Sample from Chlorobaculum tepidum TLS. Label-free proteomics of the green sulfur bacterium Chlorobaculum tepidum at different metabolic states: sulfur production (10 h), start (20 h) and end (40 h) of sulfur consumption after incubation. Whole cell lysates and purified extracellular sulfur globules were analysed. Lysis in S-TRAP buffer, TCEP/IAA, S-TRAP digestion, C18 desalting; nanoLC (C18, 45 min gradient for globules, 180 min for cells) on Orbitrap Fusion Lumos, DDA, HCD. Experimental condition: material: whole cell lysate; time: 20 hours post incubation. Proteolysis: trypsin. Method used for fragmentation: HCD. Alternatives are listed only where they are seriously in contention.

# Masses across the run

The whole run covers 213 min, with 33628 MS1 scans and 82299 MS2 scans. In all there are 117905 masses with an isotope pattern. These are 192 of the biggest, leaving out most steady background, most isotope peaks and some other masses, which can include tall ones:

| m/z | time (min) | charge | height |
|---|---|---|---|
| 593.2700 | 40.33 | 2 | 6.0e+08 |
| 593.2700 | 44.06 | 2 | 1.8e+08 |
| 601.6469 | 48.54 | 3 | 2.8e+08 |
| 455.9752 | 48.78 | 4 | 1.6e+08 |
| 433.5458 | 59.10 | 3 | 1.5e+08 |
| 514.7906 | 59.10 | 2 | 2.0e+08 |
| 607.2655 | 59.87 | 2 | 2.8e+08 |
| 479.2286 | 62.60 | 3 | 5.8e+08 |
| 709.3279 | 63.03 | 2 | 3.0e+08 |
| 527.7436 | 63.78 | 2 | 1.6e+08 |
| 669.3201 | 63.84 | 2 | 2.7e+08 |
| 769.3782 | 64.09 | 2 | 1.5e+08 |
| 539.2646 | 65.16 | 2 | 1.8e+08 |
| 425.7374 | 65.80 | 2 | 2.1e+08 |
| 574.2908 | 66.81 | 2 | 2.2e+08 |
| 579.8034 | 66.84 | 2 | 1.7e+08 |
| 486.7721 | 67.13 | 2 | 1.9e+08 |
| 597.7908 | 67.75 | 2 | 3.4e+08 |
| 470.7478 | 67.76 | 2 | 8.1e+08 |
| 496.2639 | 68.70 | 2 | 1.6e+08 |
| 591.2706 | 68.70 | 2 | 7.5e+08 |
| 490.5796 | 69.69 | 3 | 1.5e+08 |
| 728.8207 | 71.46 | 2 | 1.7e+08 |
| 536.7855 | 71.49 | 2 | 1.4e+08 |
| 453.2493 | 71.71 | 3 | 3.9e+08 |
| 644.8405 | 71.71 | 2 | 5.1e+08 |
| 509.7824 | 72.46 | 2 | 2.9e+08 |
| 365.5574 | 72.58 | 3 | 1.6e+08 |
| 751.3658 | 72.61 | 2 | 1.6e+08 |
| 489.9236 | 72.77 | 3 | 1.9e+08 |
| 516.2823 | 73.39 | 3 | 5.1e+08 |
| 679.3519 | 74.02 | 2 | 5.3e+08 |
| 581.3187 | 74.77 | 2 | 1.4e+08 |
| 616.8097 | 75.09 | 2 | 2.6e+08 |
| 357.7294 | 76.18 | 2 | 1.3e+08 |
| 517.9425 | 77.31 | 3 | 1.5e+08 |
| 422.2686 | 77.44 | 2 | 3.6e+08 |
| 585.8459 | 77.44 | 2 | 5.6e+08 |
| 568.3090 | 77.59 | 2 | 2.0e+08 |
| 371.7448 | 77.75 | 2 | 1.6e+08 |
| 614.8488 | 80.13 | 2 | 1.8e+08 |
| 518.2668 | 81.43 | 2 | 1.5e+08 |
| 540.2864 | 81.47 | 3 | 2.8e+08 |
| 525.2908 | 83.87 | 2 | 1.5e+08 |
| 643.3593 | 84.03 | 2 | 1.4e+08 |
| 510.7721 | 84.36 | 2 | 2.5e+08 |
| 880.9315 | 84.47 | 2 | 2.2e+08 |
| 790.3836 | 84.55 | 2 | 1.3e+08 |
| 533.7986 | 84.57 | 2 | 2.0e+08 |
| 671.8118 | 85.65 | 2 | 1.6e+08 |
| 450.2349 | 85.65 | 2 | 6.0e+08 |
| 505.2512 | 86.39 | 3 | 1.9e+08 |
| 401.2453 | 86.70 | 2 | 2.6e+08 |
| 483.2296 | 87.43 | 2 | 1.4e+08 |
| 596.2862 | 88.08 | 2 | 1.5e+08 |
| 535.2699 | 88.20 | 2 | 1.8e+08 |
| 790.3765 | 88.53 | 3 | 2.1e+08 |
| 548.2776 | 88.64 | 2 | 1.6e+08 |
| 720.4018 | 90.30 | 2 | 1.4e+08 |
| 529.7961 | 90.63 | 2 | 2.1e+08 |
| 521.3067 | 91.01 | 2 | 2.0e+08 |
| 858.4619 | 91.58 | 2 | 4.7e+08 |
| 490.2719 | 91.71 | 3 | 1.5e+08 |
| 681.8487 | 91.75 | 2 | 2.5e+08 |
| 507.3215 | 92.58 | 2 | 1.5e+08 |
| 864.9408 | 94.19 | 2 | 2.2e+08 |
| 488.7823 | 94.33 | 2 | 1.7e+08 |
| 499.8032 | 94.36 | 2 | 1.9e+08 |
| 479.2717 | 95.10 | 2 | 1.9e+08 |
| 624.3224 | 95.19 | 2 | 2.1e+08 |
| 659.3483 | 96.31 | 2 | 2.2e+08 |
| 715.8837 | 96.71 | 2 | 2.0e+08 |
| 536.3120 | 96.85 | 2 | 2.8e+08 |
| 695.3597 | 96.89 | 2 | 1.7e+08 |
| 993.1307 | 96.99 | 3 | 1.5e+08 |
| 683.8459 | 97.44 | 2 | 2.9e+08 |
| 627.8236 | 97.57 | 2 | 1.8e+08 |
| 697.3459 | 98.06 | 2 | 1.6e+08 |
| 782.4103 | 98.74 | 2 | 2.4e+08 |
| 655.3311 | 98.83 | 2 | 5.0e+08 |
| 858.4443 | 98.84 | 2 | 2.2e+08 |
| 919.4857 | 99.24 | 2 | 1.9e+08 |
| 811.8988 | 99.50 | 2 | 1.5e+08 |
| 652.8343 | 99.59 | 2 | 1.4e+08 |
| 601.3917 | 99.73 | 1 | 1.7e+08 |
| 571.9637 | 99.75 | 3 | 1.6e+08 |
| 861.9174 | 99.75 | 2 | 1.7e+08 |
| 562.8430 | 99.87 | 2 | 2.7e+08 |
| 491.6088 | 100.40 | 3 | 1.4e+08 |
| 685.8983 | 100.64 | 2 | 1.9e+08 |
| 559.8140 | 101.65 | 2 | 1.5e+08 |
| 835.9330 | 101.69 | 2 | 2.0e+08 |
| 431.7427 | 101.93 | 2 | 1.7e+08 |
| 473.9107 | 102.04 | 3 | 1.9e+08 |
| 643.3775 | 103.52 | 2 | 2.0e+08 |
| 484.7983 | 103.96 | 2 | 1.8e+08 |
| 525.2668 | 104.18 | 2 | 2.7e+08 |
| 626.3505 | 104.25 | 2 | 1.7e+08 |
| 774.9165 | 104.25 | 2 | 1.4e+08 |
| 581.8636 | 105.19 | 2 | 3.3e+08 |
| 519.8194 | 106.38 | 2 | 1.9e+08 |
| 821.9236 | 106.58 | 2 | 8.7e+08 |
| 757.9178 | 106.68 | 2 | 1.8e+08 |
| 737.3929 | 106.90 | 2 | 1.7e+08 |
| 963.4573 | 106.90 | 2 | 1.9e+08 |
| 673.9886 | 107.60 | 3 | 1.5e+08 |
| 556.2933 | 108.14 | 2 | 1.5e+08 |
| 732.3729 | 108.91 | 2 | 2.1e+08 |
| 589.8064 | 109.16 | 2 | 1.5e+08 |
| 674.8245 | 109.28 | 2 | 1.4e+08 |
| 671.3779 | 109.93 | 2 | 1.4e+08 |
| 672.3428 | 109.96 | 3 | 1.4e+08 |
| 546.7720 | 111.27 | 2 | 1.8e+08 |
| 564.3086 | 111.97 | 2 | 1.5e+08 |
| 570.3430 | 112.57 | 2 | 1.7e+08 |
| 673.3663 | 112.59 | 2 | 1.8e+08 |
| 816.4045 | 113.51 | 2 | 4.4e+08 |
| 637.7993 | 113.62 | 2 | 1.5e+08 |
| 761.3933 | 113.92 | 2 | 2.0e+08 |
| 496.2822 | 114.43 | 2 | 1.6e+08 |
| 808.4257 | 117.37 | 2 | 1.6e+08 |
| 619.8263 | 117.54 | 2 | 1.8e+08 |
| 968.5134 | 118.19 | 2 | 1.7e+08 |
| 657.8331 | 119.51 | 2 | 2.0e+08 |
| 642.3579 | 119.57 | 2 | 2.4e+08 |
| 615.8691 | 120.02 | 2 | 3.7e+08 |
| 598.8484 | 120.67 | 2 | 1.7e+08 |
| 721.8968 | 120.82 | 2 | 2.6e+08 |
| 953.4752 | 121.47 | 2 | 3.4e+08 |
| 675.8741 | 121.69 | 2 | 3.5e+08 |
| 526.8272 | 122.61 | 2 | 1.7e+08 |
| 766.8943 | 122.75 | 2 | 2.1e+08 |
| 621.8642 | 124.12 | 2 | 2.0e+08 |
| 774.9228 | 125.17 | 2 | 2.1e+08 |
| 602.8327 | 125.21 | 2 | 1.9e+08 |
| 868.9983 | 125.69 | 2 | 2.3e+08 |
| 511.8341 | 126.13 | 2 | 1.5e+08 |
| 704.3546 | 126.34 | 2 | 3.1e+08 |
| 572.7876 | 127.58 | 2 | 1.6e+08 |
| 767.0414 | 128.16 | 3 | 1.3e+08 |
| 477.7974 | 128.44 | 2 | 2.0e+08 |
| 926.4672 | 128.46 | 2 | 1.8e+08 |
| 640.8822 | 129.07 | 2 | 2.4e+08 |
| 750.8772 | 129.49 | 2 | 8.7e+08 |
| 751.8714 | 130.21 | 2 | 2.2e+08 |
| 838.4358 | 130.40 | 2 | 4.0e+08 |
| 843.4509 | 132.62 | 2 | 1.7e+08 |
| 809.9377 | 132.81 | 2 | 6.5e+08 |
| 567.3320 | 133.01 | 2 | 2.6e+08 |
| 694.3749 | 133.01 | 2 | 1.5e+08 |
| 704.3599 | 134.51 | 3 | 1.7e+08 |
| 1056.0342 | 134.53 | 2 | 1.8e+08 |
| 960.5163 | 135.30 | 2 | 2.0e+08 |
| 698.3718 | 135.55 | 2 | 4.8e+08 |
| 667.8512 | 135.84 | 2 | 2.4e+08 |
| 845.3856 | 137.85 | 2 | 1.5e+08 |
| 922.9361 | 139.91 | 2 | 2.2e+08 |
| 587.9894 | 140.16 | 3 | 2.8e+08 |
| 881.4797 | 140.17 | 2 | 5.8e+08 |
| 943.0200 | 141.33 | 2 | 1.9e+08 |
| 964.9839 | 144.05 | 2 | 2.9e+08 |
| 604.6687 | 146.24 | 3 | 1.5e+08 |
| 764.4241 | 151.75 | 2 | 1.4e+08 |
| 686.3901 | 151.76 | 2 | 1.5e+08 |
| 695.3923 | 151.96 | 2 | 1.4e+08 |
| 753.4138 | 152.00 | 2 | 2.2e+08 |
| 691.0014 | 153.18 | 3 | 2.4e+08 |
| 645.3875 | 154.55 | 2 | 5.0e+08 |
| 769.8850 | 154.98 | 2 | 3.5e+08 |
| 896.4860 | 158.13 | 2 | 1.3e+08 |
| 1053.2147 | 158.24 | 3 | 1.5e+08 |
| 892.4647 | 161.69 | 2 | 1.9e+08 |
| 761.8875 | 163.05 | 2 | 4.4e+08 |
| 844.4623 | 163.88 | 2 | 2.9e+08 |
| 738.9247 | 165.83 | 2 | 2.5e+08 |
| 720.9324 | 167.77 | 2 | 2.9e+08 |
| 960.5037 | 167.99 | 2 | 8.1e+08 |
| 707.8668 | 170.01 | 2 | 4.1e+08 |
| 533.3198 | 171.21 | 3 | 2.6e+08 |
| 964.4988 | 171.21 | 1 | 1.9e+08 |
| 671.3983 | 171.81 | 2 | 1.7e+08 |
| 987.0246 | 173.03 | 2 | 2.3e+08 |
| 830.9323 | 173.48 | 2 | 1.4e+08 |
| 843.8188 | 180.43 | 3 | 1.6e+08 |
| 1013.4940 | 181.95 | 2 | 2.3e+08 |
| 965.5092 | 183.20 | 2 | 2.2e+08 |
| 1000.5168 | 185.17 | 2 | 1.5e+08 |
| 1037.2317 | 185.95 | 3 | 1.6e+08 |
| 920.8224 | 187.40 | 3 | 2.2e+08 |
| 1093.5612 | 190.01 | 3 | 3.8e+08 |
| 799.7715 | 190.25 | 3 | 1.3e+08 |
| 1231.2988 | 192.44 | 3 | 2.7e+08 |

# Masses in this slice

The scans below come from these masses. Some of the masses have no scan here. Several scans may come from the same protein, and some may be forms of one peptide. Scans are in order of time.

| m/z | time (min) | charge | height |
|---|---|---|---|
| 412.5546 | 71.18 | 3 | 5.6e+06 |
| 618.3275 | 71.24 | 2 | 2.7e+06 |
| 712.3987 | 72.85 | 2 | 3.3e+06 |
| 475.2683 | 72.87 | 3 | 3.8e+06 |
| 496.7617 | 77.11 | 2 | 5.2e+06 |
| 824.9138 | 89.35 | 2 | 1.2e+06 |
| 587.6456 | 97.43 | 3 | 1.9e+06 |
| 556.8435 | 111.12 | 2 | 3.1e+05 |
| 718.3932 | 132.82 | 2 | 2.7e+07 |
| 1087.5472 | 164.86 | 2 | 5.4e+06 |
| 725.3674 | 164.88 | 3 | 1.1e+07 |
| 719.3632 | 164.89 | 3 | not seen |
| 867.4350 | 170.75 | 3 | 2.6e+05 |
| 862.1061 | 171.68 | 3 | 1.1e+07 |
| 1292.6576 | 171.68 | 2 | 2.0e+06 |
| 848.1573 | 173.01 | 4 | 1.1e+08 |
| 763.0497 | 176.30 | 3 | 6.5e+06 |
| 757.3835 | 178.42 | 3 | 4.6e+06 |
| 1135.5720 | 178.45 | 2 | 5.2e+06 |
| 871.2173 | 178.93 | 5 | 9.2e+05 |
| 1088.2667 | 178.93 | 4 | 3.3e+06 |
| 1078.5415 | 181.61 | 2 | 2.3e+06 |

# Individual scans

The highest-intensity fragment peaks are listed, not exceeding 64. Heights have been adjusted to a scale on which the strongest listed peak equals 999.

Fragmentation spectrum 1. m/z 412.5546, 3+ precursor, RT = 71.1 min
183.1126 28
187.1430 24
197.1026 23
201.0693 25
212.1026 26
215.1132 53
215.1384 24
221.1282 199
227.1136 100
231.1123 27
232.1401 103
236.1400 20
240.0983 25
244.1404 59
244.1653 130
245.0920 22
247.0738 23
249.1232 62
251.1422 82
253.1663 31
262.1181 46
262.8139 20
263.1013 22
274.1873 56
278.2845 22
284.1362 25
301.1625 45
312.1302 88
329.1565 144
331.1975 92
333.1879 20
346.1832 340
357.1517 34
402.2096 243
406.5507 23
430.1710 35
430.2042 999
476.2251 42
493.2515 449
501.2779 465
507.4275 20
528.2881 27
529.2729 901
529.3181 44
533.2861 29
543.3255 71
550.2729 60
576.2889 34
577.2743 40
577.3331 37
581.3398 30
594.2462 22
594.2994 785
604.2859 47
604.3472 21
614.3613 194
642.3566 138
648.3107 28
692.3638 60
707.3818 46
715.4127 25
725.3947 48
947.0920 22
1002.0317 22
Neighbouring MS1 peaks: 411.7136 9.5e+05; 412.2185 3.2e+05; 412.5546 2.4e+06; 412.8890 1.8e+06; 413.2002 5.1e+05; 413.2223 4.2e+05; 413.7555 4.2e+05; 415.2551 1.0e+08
Peak labels: internal IT-CO = 187.14 | y2-NH3 = 215.11 | internal IT = 215.14 | internal TF-CO = 221.13 | b2-NH3 = 227.11 | internal TF-H2O = 231.11 | y2 = 232.14 | b2 = 244.14 | internal TF = 249.12 | internal FN = 262.12 | b3-NH3 = 284.14 | b3 = 301.16 | y3-NH3 = 329.16 | y3 = 346.18 | a4 = 402.21 | precursor-H2O+++ = 406.55 | b4 = 430.20 | y4-NH3 = 476.23 | y4 = 493.25 | a5 = 501.28 | b5 = 529.27 | y5-H2O = 576.29 | y5-NH3 = 577.27 | y5 = 594.30 | a6 = 614.36 | b6 = 642.36 | y6 = 707.38 | b7-H2O = 725.39
First choice: SRGEVITFNGR
Confidence: firm
From: Aspartate-semialdehyde dehydrogenase (asd, Q8KB62)

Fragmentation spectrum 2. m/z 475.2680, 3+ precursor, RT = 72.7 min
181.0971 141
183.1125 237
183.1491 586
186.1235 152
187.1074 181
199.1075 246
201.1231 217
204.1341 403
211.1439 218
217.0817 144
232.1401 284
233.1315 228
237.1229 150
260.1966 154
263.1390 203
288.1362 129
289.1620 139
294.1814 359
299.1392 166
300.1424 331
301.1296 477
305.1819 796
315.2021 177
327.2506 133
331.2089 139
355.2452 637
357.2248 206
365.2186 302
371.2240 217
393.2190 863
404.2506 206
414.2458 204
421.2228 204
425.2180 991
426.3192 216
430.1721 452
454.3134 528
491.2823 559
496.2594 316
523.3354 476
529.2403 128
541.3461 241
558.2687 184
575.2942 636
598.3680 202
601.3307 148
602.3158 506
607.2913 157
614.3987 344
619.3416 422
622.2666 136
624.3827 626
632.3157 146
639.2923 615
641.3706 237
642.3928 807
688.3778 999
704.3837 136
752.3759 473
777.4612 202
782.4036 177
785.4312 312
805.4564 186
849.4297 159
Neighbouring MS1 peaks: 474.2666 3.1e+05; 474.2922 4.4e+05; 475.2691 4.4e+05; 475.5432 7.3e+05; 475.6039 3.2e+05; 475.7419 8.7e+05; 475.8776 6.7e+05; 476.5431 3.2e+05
Peak labels: y2-H2O = 186.12 | y2-NH3 = 187.11 | y2 = 204.13 | y3 = 305.18 | a3 = 327.25 | b3 = 355.25 | y4 = 404.25 | a4 = 426.32 | b4 = 454.31 | y5 = 491.28 | b5-H2O = 523.34 | b5 = 541.35 | y6-H2O = 601.33 | y6-NH3 = 602.32 | a6 = 614.40 | y6 = 619.34 | b6-H2O = 624.38 | b6 = 642.39 | a7 = 777.46 | y7 = 782.40 | b7 = 805.46
First choice: RVVVSTYQSVTGK
Confidence: firm
From: Aspartate-semialdehyde dehydrogenase (asd, Q8KB62)

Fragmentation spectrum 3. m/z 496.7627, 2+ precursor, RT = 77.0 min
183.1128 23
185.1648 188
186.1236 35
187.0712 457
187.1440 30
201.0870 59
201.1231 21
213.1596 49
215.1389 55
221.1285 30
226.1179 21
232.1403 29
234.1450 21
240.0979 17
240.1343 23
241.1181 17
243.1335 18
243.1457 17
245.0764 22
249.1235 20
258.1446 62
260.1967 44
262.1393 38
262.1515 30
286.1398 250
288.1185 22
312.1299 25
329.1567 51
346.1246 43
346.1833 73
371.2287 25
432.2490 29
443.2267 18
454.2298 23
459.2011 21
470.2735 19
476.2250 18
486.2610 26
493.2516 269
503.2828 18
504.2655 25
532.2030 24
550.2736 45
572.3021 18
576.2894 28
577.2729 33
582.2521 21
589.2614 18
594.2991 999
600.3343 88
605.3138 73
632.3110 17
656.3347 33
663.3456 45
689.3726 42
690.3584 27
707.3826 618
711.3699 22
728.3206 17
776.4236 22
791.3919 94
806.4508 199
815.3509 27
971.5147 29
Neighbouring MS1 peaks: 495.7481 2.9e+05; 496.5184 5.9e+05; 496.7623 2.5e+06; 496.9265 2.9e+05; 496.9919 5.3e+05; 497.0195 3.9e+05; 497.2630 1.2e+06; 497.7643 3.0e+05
Against scan 1, this peptide measures about 243.13 Da lighter. Shared peaks include that scan's y2, y3, y4, y5 and y6. Moved by the same mass: scan 1's b4 to 187.07 (b2 here), b5 to 286.14 (b3 here).
Peak labels: internal VI-CO = 185.16 | b2 = 187.07 | internal IT-CO = 187.14 | internal VI = 213.16 | internal IT = 215.14 | internal TF-CO = 221.13 | y2 = 232.14 | internal TF = 249.12 | a3 = 258.14 | b3 = 286.14 | y3-NH3 = 329.16 | y3 = 346.18 | y4-NH3 = 476.23 | y4 = 493.25 | y5-H2O = 576.29 | y5-NH3 = 577.27 | y5 = 594.30 | y6-H2O = 689.37 | y6-NH3 = 690.36 | y6 = 707.38 | y7 = 806.45
First choice: GEVITFNGR
Confidence: firm
From: Aspartate-semialdehyde dehydrogenase (asd, Q8KB62)
Probably co-isolated: GGGGGKLELATAGGKEPAGIDK/4 at m/z 496.52, with y2 = 262.14 | y5 = 503.28 | y6 = 600.33 | b8 = 656.33 | y10 = 971.51

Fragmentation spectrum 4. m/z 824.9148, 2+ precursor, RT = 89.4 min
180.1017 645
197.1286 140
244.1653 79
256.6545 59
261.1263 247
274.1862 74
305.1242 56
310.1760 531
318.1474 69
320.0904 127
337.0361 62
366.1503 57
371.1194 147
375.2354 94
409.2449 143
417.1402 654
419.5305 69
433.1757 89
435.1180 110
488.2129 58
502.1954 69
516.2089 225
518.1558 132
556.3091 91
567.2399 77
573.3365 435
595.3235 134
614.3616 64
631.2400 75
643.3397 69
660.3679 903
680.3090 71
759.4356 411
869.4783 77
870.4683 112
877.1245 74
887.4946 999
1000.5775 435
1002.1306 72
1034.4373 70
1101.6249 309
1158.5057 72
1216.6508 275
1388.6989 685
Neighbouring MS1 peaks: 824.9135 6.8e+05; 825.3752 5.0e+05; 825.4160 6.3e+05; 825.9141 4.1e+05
Peak labels: b2-CH4SO = 197.13 | b2 = 261.13 | y2 = 274.19 | b3 = 318.15 | internal M(ox)GD = 320.09 | y3 = 375.24 | b4 = 433.18 | internal M(ox)GDD = 435.12 | y5-NH3 = 556.31 | y5 = 573.34 | b6-H2O = 631.24 | y6-NH3 = 643.34 | y6 = 660.37 | y7 = 759.44 | y8-H2O = 869.48 | y8-NH3 = 870.47 | y8 = 887.49 | y9 = 1000.58 | y10 = 1101.62 | y11 = 1216.65 | y13 = 1388.70
First choice: IM(ox)GDDTIQVSPTTVR
Confidence: firm
From: Aspartate-semialdehyde dehydrogenase (asd, Q8KB62)

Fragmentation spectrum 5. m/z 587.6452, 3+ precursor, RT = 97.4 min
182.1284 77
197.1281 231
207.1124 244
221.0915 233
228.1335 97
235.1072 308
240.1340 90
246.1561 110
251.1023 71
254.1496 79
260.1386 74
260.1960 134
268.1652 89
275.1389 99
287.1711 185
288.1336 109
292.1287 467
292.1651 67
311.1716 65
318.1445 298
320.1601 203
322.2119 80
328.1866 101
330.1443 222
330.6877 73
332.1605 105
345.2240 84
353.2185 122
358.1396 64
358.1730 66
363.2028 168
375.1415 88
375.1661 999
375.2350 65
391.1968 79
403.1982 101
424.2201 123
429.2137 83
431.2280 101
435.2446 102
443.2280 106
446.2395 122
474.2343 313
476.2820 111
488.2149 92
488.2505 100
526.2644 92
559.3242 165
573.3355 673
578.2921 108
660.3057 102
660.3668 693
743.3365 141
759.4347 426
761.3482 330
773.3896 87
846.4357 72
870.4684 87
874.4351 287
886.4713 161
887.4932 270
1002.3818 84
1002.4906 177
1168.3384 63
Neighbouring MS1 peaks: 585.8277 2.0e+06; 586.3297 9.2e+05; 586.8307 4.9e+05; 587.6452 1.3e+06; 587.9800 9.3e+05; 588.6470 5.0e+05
Against scan 4, the neutral mass is about 112.10 Da heavier. The peaks in common include that scan's y3, y5, y6, y7 and y8.
Peak labels: b4-NH3++ = 207.11 | y5++ = 287.17 | y6++ = 330.69 | y3 = 375.24 | y8-H2O++ = 435.24 | y4 = 476.28 | y5 = 573.34 | b6 = 660.31 | y6 = 660.37 | b7-H2O = 743.34 | y7 = 759.43 | b7 = 761.35 | a8 = 846.44 | y8-NH3 = 870.47 | b8 = 874.44 | y8 = 887.49 | b9 = 1002.49
First choice: KIMGDDTIQVSPTTVR
Confidence: firm
From: Aspartate-semialdehyde dehydrogenase (asd, Q8KB62)

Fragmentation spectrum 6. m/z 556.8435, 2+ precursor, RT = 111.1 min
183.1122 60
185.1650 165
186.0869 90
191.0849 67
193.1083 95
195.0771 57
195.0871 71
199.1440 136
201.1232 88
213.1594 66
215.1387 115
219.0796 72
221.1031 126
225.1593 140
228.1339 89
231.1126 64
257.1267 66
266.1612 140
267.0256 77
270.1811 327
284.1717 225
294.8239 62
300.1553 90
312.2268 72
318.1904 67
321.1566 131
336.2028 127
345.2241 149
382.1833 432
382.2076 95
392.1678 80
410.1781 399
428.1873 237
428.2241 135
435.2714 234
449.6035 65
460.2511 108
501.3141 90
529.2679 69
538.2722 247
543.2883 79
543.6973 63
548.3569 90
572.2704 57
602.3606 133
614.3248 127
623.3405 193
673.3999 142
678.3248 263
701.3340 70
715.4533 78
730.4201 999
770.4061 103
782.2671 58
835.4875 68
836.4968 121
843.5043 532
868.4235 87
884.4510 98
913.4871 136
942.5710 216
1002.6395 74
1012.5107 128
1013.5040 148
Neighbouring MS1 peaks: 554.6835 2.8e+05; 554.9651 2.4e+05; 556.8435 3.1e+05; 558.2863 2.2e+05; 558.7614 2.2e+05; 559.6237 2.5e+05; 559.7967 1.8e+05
Peak labels: b3 = 270.18 | y5 = 501.31 | y6 = 602.36 | y7 = 673.40 | y8 = 730.42 | y9 = 843.50 | y10 = 942.57
First choice: VAVLGATGLVGR
Confidence: firm
From: Aspartate-semialdehyde dehydrogenase (asd, Q8KB62)

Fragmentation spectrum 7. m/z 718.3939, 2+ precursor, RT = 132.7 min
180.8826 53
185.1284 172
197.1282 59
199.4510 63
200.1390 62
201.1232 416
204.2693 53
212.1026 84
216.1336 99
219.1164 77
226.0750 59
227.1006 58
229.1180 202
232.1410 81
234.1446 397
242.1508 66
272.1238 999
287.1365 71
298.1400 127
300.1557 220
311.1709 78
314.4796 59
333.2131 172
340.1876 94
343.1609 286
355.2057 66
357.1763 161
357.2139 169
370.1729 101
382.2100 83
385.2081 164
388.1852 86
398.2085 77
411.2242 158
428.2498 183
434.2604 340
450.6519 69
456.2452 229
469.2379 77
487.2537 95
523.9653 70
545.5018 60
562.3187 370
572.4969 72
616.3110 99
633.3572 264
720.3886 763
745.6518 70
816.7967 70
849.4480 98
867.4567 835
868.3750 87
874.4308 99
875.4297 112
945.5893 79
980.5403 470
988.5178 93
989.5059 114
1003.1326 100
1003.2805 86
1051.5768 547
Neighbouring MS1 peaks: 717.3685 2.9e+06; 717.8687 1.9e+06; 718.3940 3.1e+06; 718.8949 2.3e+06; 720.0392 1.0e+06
Peak labels: internal IA = 185.13 | internal TV = 201.12 | y2-H2O = 216.13 | internal DI = 229.12 | y2 = 234.14 | b3 = 272.12 | internal SAGA = 287.14 | internal DIA = 300.16 | y3 = 333.21 | a4 = 357.21 | b4 = 385.21 | a5 = 428.25 | y4 = 434.26 | b5 = 456.25 | y6 = 562.32 | y7 = 633.36 | y8 = 720.39 | y9-H2O = 849.45 | y9 = 867.46 | y10 = 980.54 | y11 = 1051.58
First choice: GVDIALFSAGATVSK
Confidence: firm
From: Aspartate-semialdehyde dehydrogenase (asd, Q8KB62)

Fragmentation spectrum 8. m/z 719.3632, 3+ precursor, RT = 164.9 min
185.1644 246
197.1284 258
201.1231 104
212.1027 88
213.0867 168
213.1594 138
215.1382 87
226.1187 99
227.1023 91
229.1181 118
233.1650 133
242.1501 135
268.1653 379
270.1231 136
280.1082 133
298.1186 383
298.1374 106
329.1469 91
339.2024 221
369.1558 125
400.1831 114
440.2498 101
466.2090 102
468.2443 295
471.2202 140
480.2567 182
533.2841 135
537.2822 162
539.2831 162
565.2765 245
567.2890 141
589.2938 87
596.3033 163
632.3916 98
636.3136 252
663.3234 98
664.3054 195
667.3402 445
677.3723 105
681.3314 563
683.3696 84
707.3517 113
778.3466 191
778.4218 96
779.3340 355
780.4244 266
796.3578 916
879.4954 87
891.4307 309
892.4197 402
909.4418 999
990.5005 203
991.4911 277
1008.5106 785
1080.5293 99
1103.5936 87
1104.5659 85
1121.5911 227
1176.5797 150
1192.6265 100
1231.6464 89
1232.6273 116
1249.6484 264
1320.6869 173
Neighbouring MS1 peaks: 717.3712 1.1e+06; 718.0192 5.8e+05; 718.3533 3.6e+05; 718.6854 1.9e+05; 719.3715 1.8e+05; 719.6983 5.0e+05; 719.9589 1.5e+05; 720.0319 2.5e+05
Peak labels: internal IV-CO = 185.16 | internal PV = 197.13 | internal ID-CO = 201.12 | internal IV = 213.16 | internal ID = 229.12 | internal VAA = 242.15 | internal APV = 268.17 | a2 = 270.12 | b2-H2O = 280.11 | b2 = 298.12 | internal AEAG = 329.15 | internal APVA = 339.20 | b3 = 369.16 | b4 = 466.21 | internal PVAAE = 468.24 | y4 = 480.26 | a5 = 537.28 | internal PVAAEA = 539.28 | b5 = 565.28 | y5 = 567.29 | b6 = 636.31 | y6-H2O = 663.32 | y6-NH3 = 664.31 | y6 = 681.33 | b7 = 707.35 | y7-H2O = 778.35 | y7-NH3 = 779.33 | y7 = 796.36 | y8-H2O = 891.43 | y8-NH3 = 892.42 | y8 = 909.44 | y9-H2O = 990.50 | y9-NH3 = 991.49 | y9 = 1008.51 | y10-H2O = 1103.59 | y10-NH3 = 1104.57 | y10 = 1121.59 | y11 = 1192.63 | y12-H2O = 1231.65 | y12-NH3 = 1232.63 | y12 = 1249.65 | y13 = 1320.69
First choice: (pyro)-EWAPVAAEAGAIVIDNSSAFR
Confidence: fair
From: Aspartate-semialdehyde dehydrogenase (asd, Q8KB62), if the peptide is right

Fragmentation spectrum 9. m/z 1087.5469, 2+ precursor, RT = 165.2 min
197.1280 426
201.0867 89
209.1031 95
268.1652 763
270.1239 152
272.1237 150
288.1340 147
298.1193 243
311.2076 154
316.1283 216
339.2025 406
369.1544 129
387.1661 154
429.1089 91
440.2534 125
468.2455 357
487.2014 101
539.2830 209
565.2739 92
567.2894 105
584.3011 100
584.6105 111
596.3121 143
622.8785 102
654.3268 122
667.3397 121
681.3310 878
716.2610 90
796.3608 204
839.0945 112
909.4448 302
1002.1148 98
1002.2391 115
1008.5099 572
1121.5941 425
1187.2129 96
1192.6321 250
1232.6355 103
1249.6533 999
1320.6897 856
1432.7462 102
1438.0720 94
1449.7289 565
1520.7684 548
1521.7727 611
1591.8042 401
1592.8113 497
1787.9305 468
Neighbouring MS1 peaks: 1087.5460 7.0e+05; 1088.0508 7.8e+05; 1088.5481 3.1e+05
Peak labels: internal PV = 197.13 | internal AE = 201.09 | internal APV = 268.17 | internal AAE = 272.12 | a2 = 288.13 | b2-H2O = 298.12 | b2 = 316.13 | internal APVA = 339.20 | b3-H2O = 369.15 | b3 = 387.17 | internal PVAAE = 468.25 | internal PVAAEA = 539.28 | b5-H2O = 565.27 | y5 = 567.29 | b6 = 654.33 | y6 = 681.33 | y7 = 796.36 | y8 = 909.44 | y9 = 1008.51 | y10 = 1121.59 | y11 = 1192.63 | y12-NH3 = 1232.64 | y12 = 1249.65 | y13 = 1320.69 | y14 = 1449.73 | y15 = 1520.77 | y15 isotope = 1521.77 | y16 = 1591.80 | y16 isotope = 1592.81 | y18 = 1787.93
First choice: EWAPVAAEAGAIVIDNSSAFR
Confidence: firm
From: Aspartate-semialdehyde dehydrogenase (asd, Q8KB62)

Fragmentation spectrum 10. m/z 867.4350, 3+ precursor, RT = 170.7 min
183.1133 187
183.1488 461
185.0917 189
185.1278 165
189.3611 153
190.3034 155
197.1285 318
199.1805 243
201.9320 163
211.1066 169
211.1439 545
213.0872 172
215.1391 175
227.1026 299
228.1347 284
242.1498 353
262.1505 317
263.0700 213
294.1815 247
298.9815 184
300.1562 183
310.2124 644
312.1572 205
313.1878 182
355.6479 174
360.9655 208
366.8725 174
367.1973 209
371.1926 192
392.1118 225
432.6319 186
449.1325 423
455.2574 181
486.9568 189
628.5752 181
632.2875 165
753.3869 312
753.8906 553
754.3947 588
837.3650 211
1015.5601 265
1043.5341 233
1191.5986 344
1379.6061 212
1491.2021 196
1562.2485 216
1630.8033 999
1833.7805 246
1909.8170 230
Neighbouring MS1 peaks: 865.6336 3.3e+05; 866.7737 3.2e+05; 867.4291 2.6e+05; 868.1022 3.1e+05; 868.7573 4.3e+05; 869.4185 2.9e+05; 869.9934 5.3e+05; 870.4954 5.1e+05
Peak labels: b2 = 263.07 | b3 = 392.11 | b4 = 449.13 | y10 = 1191.60 | y14 = 1630.80
First choice: M(ox)DEGIPLVVPEVNPETIFDREGK
Confidence: tentative
From: Aspartate-semialdehyde dehydrogenase (asd, Q8KB62), if the peptide is right

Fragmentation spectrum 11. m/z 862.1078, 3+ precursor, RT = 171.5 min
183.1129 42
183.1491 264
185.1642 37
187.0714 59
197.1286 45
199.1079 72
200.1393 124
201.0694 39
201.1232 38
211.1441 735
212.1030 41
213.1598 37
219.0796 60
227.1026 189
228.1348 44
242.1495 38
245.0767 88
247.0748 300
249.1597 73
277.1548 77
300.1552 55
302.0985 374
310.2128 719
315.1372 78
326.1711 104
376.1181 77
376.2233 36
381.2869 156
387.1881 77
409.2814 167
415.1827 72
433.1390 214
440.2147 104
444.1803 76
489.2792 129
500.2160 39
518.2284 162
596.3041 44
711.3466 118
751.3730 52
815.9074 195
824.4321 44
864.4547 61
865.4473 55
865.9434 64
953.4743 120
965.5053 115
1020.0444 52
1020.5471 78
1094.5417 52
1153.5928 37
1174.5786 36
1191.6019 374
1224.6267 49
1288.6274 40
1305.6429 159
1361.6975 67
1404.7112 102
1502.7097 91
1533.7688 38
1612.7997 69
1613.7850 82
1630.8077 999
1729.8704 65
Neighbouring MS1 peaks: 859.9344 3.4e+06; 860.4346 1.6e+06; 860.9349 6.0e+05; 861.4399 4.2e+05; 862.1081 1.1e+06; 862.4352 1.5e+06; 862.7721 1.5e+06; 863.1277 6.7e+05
Peak labels: internal IP-CO = 183.15 | internal LV-CO = 185.16 | internal EG = 187.07 | internal VP = 197.13 | internal PE-CO = 199.11 | internal IP = 211.14 | internal NP = 212.10 | internal LV = 213.16 | a2 = 219.08 | internal PE = 227.10 | internal DE = 245.08 | b2 = 247.07 | internal EGI = 300.16 | internal DEG = 302.10 | internal PLV = 310.21 | internal VPE = 326.17 | b3 = 376.12 | internal PLVV = 409.28 | internal DEGI = 415.18 | b4 = 433.14 | internal PEVN = 440.21 | y4 = 489.28 | y10++ = 596.30 | y6 = 751.37 | y14++ = 815.91 | y7 = 864.45 | y15++ = 865.45 | y15++ isotope = 865.94 | y8 = 965.51 | y18++ = 1020.04 | y18++ isotope = 1020.55 | y9 = 1094.54 | y10-NH3 = 1174.58 | y10 = 1191.60 | y11-NH3 = 1288.63 | y11 = 1305.64 | y12 = 1404.71 | y14-H2O = 1612.80 | y14-NH3 = 1613.79 | y14 = 1630.81 | y15 = 1729.87
First choice: MDEGIPLVVPEVNPETIFDREGK
Confidence: firm
From: Aspartate-semialdehyde dehydrogenase (asd, Q8KB62)

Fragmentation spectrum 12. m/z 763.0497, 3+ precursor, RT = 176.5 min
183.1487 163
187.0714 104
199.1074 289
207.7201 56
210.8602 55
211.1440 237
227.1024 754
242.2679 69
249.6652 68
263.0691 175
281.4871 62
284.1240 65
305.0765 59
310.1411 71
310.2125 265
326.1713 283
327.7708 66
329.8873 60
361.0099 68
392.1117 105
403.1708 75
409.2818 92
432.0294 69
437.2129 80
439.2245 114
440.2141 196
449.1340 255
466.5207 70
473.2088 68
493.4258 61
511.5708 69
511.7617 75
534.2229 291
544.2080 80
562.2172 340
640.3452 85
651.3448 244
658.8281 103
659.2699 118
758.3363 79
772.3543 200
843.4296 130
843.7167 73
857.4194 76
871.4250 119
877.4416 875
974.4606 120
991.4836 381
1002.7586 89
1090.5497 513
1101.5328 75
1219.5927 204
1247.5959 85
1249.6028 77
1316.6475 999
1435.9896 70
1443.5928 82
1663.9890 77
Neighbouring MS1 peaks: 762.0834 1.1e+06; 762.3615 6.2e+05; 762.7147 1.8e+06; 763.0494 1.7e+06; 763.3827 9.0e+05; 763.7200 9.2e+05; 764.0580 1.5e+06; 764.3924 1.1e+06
Peak labels: internal IP-CO = 183.15 | internal EG = 187.07 | internal PE-CO = 199.11 | internal IP = 211.14 | internal PE = 227.10 | b2 = 263.07 | internal PLV = 310.21 | internal VPE = 326.17 | b3 = 392.11 | internal PLVV = 409.28 | y3 = 437.21 | y7++ = 439.22 | internal PEVN = 440.21 | b4 = 449.13 | a5 = 534.22 | b5-H2O = 544.21 | b5 = 562.22 | y5 = 651.34 | y11++ = 658.83 | b6 = 659.27 | b7 = 772.35 | a8 = 843.43 | b8 = 871.43 | y7 = 877.44 | y8-NH3 = 974.46 | y8 = 991.48 | y9 = 1090.55 | y10 = 1219.59 | y11 = 1316.65
First choice: M(ox)DEGIPLVVPEVNPETIFDR via the M+1 peak
Confidence: firm
From: Aspartate-semialdehyde dehydrogenase (asd, Q8KB62)

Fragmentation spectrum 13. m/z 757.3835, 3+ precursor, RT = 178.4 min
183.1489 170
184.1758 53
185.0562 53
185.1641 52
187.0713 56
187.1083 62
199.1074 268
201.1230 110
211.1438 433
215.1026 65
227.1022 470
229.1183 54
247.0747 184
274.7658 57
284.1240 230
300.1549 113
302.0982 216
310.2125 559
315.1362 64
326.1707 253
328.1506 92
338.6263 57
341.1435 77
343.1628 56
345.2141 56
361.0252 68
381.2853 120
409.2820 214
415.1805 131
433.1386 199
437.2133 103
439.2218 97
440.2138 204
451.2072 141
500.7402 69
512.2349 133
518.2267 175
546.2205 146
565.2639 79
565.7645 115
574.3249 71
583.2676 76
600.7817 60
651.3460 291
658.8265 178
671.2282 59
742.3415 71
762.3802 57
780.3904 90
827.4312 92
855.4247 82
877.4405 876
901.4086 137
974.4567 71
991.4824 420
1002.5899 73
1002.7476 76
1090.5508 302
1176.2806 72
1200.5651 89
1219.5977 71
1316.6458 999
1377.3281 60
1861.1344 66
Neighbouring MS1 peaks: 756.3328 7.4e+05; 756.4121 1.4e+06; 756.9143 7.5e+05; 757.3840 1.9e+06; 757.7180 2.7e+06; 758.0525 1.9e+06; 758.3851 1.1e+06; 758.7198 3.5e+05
Compared with scan 11, this peptide measures about 314.17 Da lighter. Recurring here: scan 11's b2 and b4. Moved by the same mass, divided by the ion's charge: that scan's y8 to 651.35 (y5 here), y10 to 877.44 (y7 here), y10++ to 439.22 (y7++ here), y11 to 991.48 (y8 here), y12 to 1090.55 (y9 here).
Peak labels: internal IP-CO = 183.15 | internal EG = 187.07 | internal PE-CO = 199.11 | internal EV-CO = 201.12 | internal IP = 211.14 | internal PE = 227.10 | internal EV = 229.12 | b2 = 247.07 | internal EGI = 300.15 | internal DEG = 302.10 | internal PLV = 310.21 | internal VPE = 326.17 | internal PET = 328.15 | internal NPE = 341.14 | internal EVN = 343.16 | internal PLVV = 409.28 | internal DEGI = 415.18 | b4 = 433.14 | y3 = 437.21 | y7++ = 439.22 | internal PEVN = 440.21 | a5 = 518.23 | b5 = 546.22 | y5 = 651.35 | y11++ = 658.83 | y6-H2O = 762.38 | y6 = 780.39 | a8 = 827.43 | b8 = 855.42 | y7 = 877.44 | y8-NH3 = 974.46 | y8 = 991.48 | y9 = 1090.55 | y10 = 1219.60 | y11 = 1316.65
First choice: MDEGIPLVVPEVNPETIFDR
Confidence: firm
From: Aspartate-semialdehyde dehydrogenase (asd, Q8KB62)

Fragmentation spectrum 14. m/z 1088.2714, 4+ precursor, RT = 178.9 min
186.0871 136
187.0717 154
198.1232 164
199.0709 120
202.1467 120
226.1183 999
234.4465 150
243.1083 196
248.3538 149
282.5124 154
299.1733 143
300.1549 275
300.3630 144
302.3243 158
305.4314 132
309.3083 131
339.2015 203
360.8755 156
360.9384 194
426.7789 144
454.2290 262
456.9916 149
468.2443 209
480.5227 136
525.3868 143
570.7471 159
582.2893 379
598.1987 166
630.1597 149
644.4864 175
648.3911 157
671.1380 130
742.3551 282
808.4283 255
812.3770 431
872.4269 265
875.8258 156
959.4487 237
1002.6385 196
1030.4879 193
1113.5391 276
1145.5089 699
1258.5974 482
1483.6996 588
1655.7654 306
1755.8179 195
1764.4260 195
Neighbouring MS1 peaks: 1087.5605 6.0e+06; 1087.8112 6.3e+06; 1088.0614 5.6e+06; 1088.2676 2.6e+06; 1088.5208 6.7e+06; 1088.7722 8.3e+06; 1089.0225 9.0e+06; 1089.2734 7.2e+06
Peak labels: b2 = 187.07 | internal AGN = 243.11 | b3 = 300.15 | internal PQI = 339.20 | internal PQID = 454.23 | y4 = 468.24 | y5 = 582.29 | y13++ = 742.36 | y7 = 812.38 | y8 = 959.45 | y9 = 1030.49 | b11 = 1113.54 | y10 = 1145.51 | y11 = 1258.60 | y13 = 1483.70
First choice: DALESELAGNIPDEFTHFHQIAFNAVPQIDAFTENGYTK
Confidence: good
From: Aspartate-semialdehyde dehydrogenase (asd, Q8KB62)

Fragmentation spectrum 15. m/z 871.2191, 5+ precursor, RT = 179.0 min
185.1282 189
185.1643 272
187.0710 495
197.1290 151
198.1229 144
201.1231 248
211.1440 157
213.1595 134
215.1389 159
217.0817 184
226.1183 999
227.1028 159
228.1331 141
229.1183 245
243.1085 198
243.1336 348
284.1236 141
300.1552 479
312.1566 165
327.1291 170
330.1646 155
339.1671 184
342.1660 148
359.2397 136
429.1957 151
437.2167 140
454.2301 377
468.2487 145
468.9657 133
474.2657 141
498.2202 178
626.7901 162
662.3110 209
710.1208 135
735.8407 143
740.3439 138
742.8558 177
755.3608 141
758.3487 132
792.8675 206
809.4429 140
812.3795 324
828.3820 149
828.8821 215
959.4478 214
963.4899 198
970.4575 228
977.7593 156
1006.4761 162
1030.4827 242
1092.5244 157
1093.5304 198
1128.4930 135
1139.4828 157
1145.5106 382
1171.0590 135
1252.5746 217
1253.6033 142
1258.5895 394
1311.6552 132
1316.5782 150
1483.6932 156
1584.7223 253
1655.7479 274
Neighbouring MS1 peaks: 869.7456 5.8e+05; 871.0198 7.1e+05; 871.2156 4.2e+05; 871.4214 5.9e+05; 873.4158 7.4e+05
Peak labels: b2 = 187.07 | internal AGN = 243.11 | b3 = 300.16 | internal LES-H2O = 312.16 | internal LES = 330.16 | b4 = 429.20 | internal PQID = 454.23 | y4 = 468.25 | b5-H2O = 498.22 | b7-H2O = 740.34 | b7 = 758.35 | y7 = 812.38 | y8 = 959.45 | y9 = 1030.48 | y10-NH3 = 1128.49 | y10 = 1145.51 | y11 = 1258.59 | y13 = 1483.69 | b15-NH3 = 1584.72
First choice: DALESELAGNIPDEFTHFHQIAFNAVPQIDAFTENGYTK via the M+2 peak
Confidence: fair
From: Aspartate-semialdehyde dehydrogenase (asd, Q8KB62), if the peptide is right

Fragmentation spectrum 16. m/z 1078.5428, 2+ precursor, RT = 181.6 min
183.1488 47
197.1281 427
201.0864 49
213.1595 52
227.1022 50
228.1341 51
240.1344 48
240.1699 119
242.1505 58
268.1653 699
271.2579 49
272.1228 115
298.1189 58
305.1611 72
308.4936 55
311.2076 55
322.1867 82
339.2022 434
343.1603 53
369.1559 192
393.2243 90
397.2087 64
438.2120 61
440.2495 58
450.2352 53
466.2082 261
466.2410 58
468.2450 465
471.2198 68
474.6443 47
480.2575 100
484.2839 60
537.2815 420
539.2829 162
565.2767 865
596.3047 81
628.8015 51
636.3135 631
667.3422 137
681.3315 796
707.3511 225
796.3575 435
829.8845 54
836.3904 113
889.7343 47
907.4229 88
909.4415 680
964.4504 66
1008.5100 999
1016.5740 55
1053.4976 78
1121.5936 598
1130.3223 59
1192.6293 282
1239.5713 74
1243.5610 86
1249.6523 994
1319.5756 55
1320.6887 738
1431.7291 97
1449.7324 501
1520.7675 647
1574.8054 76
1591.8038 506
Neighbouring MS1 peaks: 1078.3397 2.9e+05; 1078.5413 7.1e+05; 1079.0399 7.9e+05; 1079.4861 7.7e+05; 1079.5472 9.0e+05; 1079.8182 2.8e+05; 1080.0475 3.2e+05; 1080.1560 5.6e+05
Against scan 9, the neutral mass is about 18.01 Da lighter. The peaks in common include scan 9's y9, y10, y11, y12, y13, y14, y15 and y16. Moved by the same mass: that scan's b2 to 298.12, b3 to 369.16, b6 to 636.31.
Peak labels: internal PV = 197.13 | internal AE = 201.09 | internal IV = 213.16 | internal VAA = 242.15 | internal APV = 268.17 | internal AAE = 272.12 | b2 = 298.12 | y2-NH3 = 305.16 | y2 = 322.19 | internal APVA = 339.20 | internal IDN = 343.16 | b3 = 369.16 | y3 = 393.22 | a4 = 438.21 | b4 = 466.21 | internal PVAAE = 468.25 | y4 = 480.26 | a5 = 537.28 | internal PVAAEA = 539.28 | b5 = 565.28 | b6 = 636.31 | y6 = 681.33 | b7 = 707.35 | y7 = 796.36 | b8 = 836.39 | b9 = 907.42 | y8 = 909.44 | b10 = 964.45 | y9 = 1008.51 | y10 = 1121.59 | y11 = 1192.63 | y12 = 1249.65 | y13 = 1320.69 | y14-H2O = 1431.73 | y14 = 1449.73 | y15 = 1520.77 | y16 = 1591.80
First choice: (pyro)-EWAPVAAEAGAIVIDNSSAFR
Confidence: fair
From: Aspartate-semialdehyde dehydrogenase (asd, Q8KB62), if the peptide is right

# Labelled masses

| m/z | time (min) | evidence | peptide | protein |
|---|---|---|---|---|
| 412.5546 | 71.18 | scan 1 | SRGEVITFNGR | asd |
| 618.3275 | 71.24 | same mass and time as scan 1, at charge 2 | SRGEVITFNGR | asd |
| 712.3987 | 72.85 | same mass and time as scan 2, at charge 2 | RVVVSTYQSVTGK | asd |
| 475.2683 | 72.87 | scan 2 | RVVVSTYQSVTGK | asd |
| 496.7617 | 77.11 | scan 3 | GEVITFNGR | asd |
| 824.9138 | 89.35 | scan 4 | IM(ox)GDDTIQVSPTTVR | asd |
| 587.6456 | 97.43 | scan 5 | KIMGDDTIQVSPTTVR | asd |
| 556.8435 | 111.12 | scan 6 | VAVLGATGLVGR | asd |
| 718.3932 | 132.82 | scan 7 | GVDIALFSAGATVSK | asd |
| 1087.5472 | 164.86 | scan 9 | EWAPVAAEAGAIVIDNSSAFR | asd |
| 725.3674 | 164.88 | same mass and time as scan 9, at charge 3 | EWAPVAAEAGAIVIDNSSAFR | asd |
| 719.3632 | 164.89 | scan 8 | (pyro)-EWAPVAAEAGAIVIDNSSAFR (uncertain) | asd, if the peptide is right |
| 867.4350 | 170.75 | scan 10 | M(ox)DEGIPLVVPEVNPETIFDREGK (uncertain) | asd, if the peptide is right |
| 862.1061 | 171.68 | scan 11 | MDEGIPLVVPEVNPETIFDREGK | asd |
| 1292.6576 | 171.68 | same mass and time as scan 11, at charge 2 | MDEGIPLVVPEVNPETIFDREGK | asd |
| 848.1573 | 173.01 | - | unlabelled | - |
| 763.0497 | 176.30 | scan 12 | M(ox)DEGIPLVVPEVNPETIFDR via the M+1 peak | asd |
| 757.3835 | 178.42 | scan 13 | MDEGIPLVVPEVNPETIFDR | asd |
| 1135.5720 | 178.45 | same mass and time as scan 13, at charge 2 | MDEGIPLVVPEVNPETIFDR | asd |
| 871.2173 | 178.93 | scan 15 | DALESELAGNIPDEFTHFHQIAFNAVPQIDAFTENGYTK via the M+2 peak (uncertain) | asd, if the peptide is right |
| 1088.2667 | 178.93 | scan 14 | DALESELAGNIPDEFTHFHQIAFNAVPQIDAFTENGYTK | asd |
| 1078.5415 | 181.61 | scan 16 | (pyro)-EWAPVAAEAGAIVIDNSSAFR (uncertain) | asd, if the peptide is right |

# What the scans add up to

- Scans 1, 2, 3, 4, 5, 6, 7, 9, 11, 12, 13 and 14: 11 peptides of Aspartate-semialdehyde dehydrogenase (asd, Q8KB62). These scans cover residues 9-20, 44-54, 68-126, 156-168, 174-212 and 223-238 of its 338 residues. Scans 8, 10, 15 and 16 may belong here too.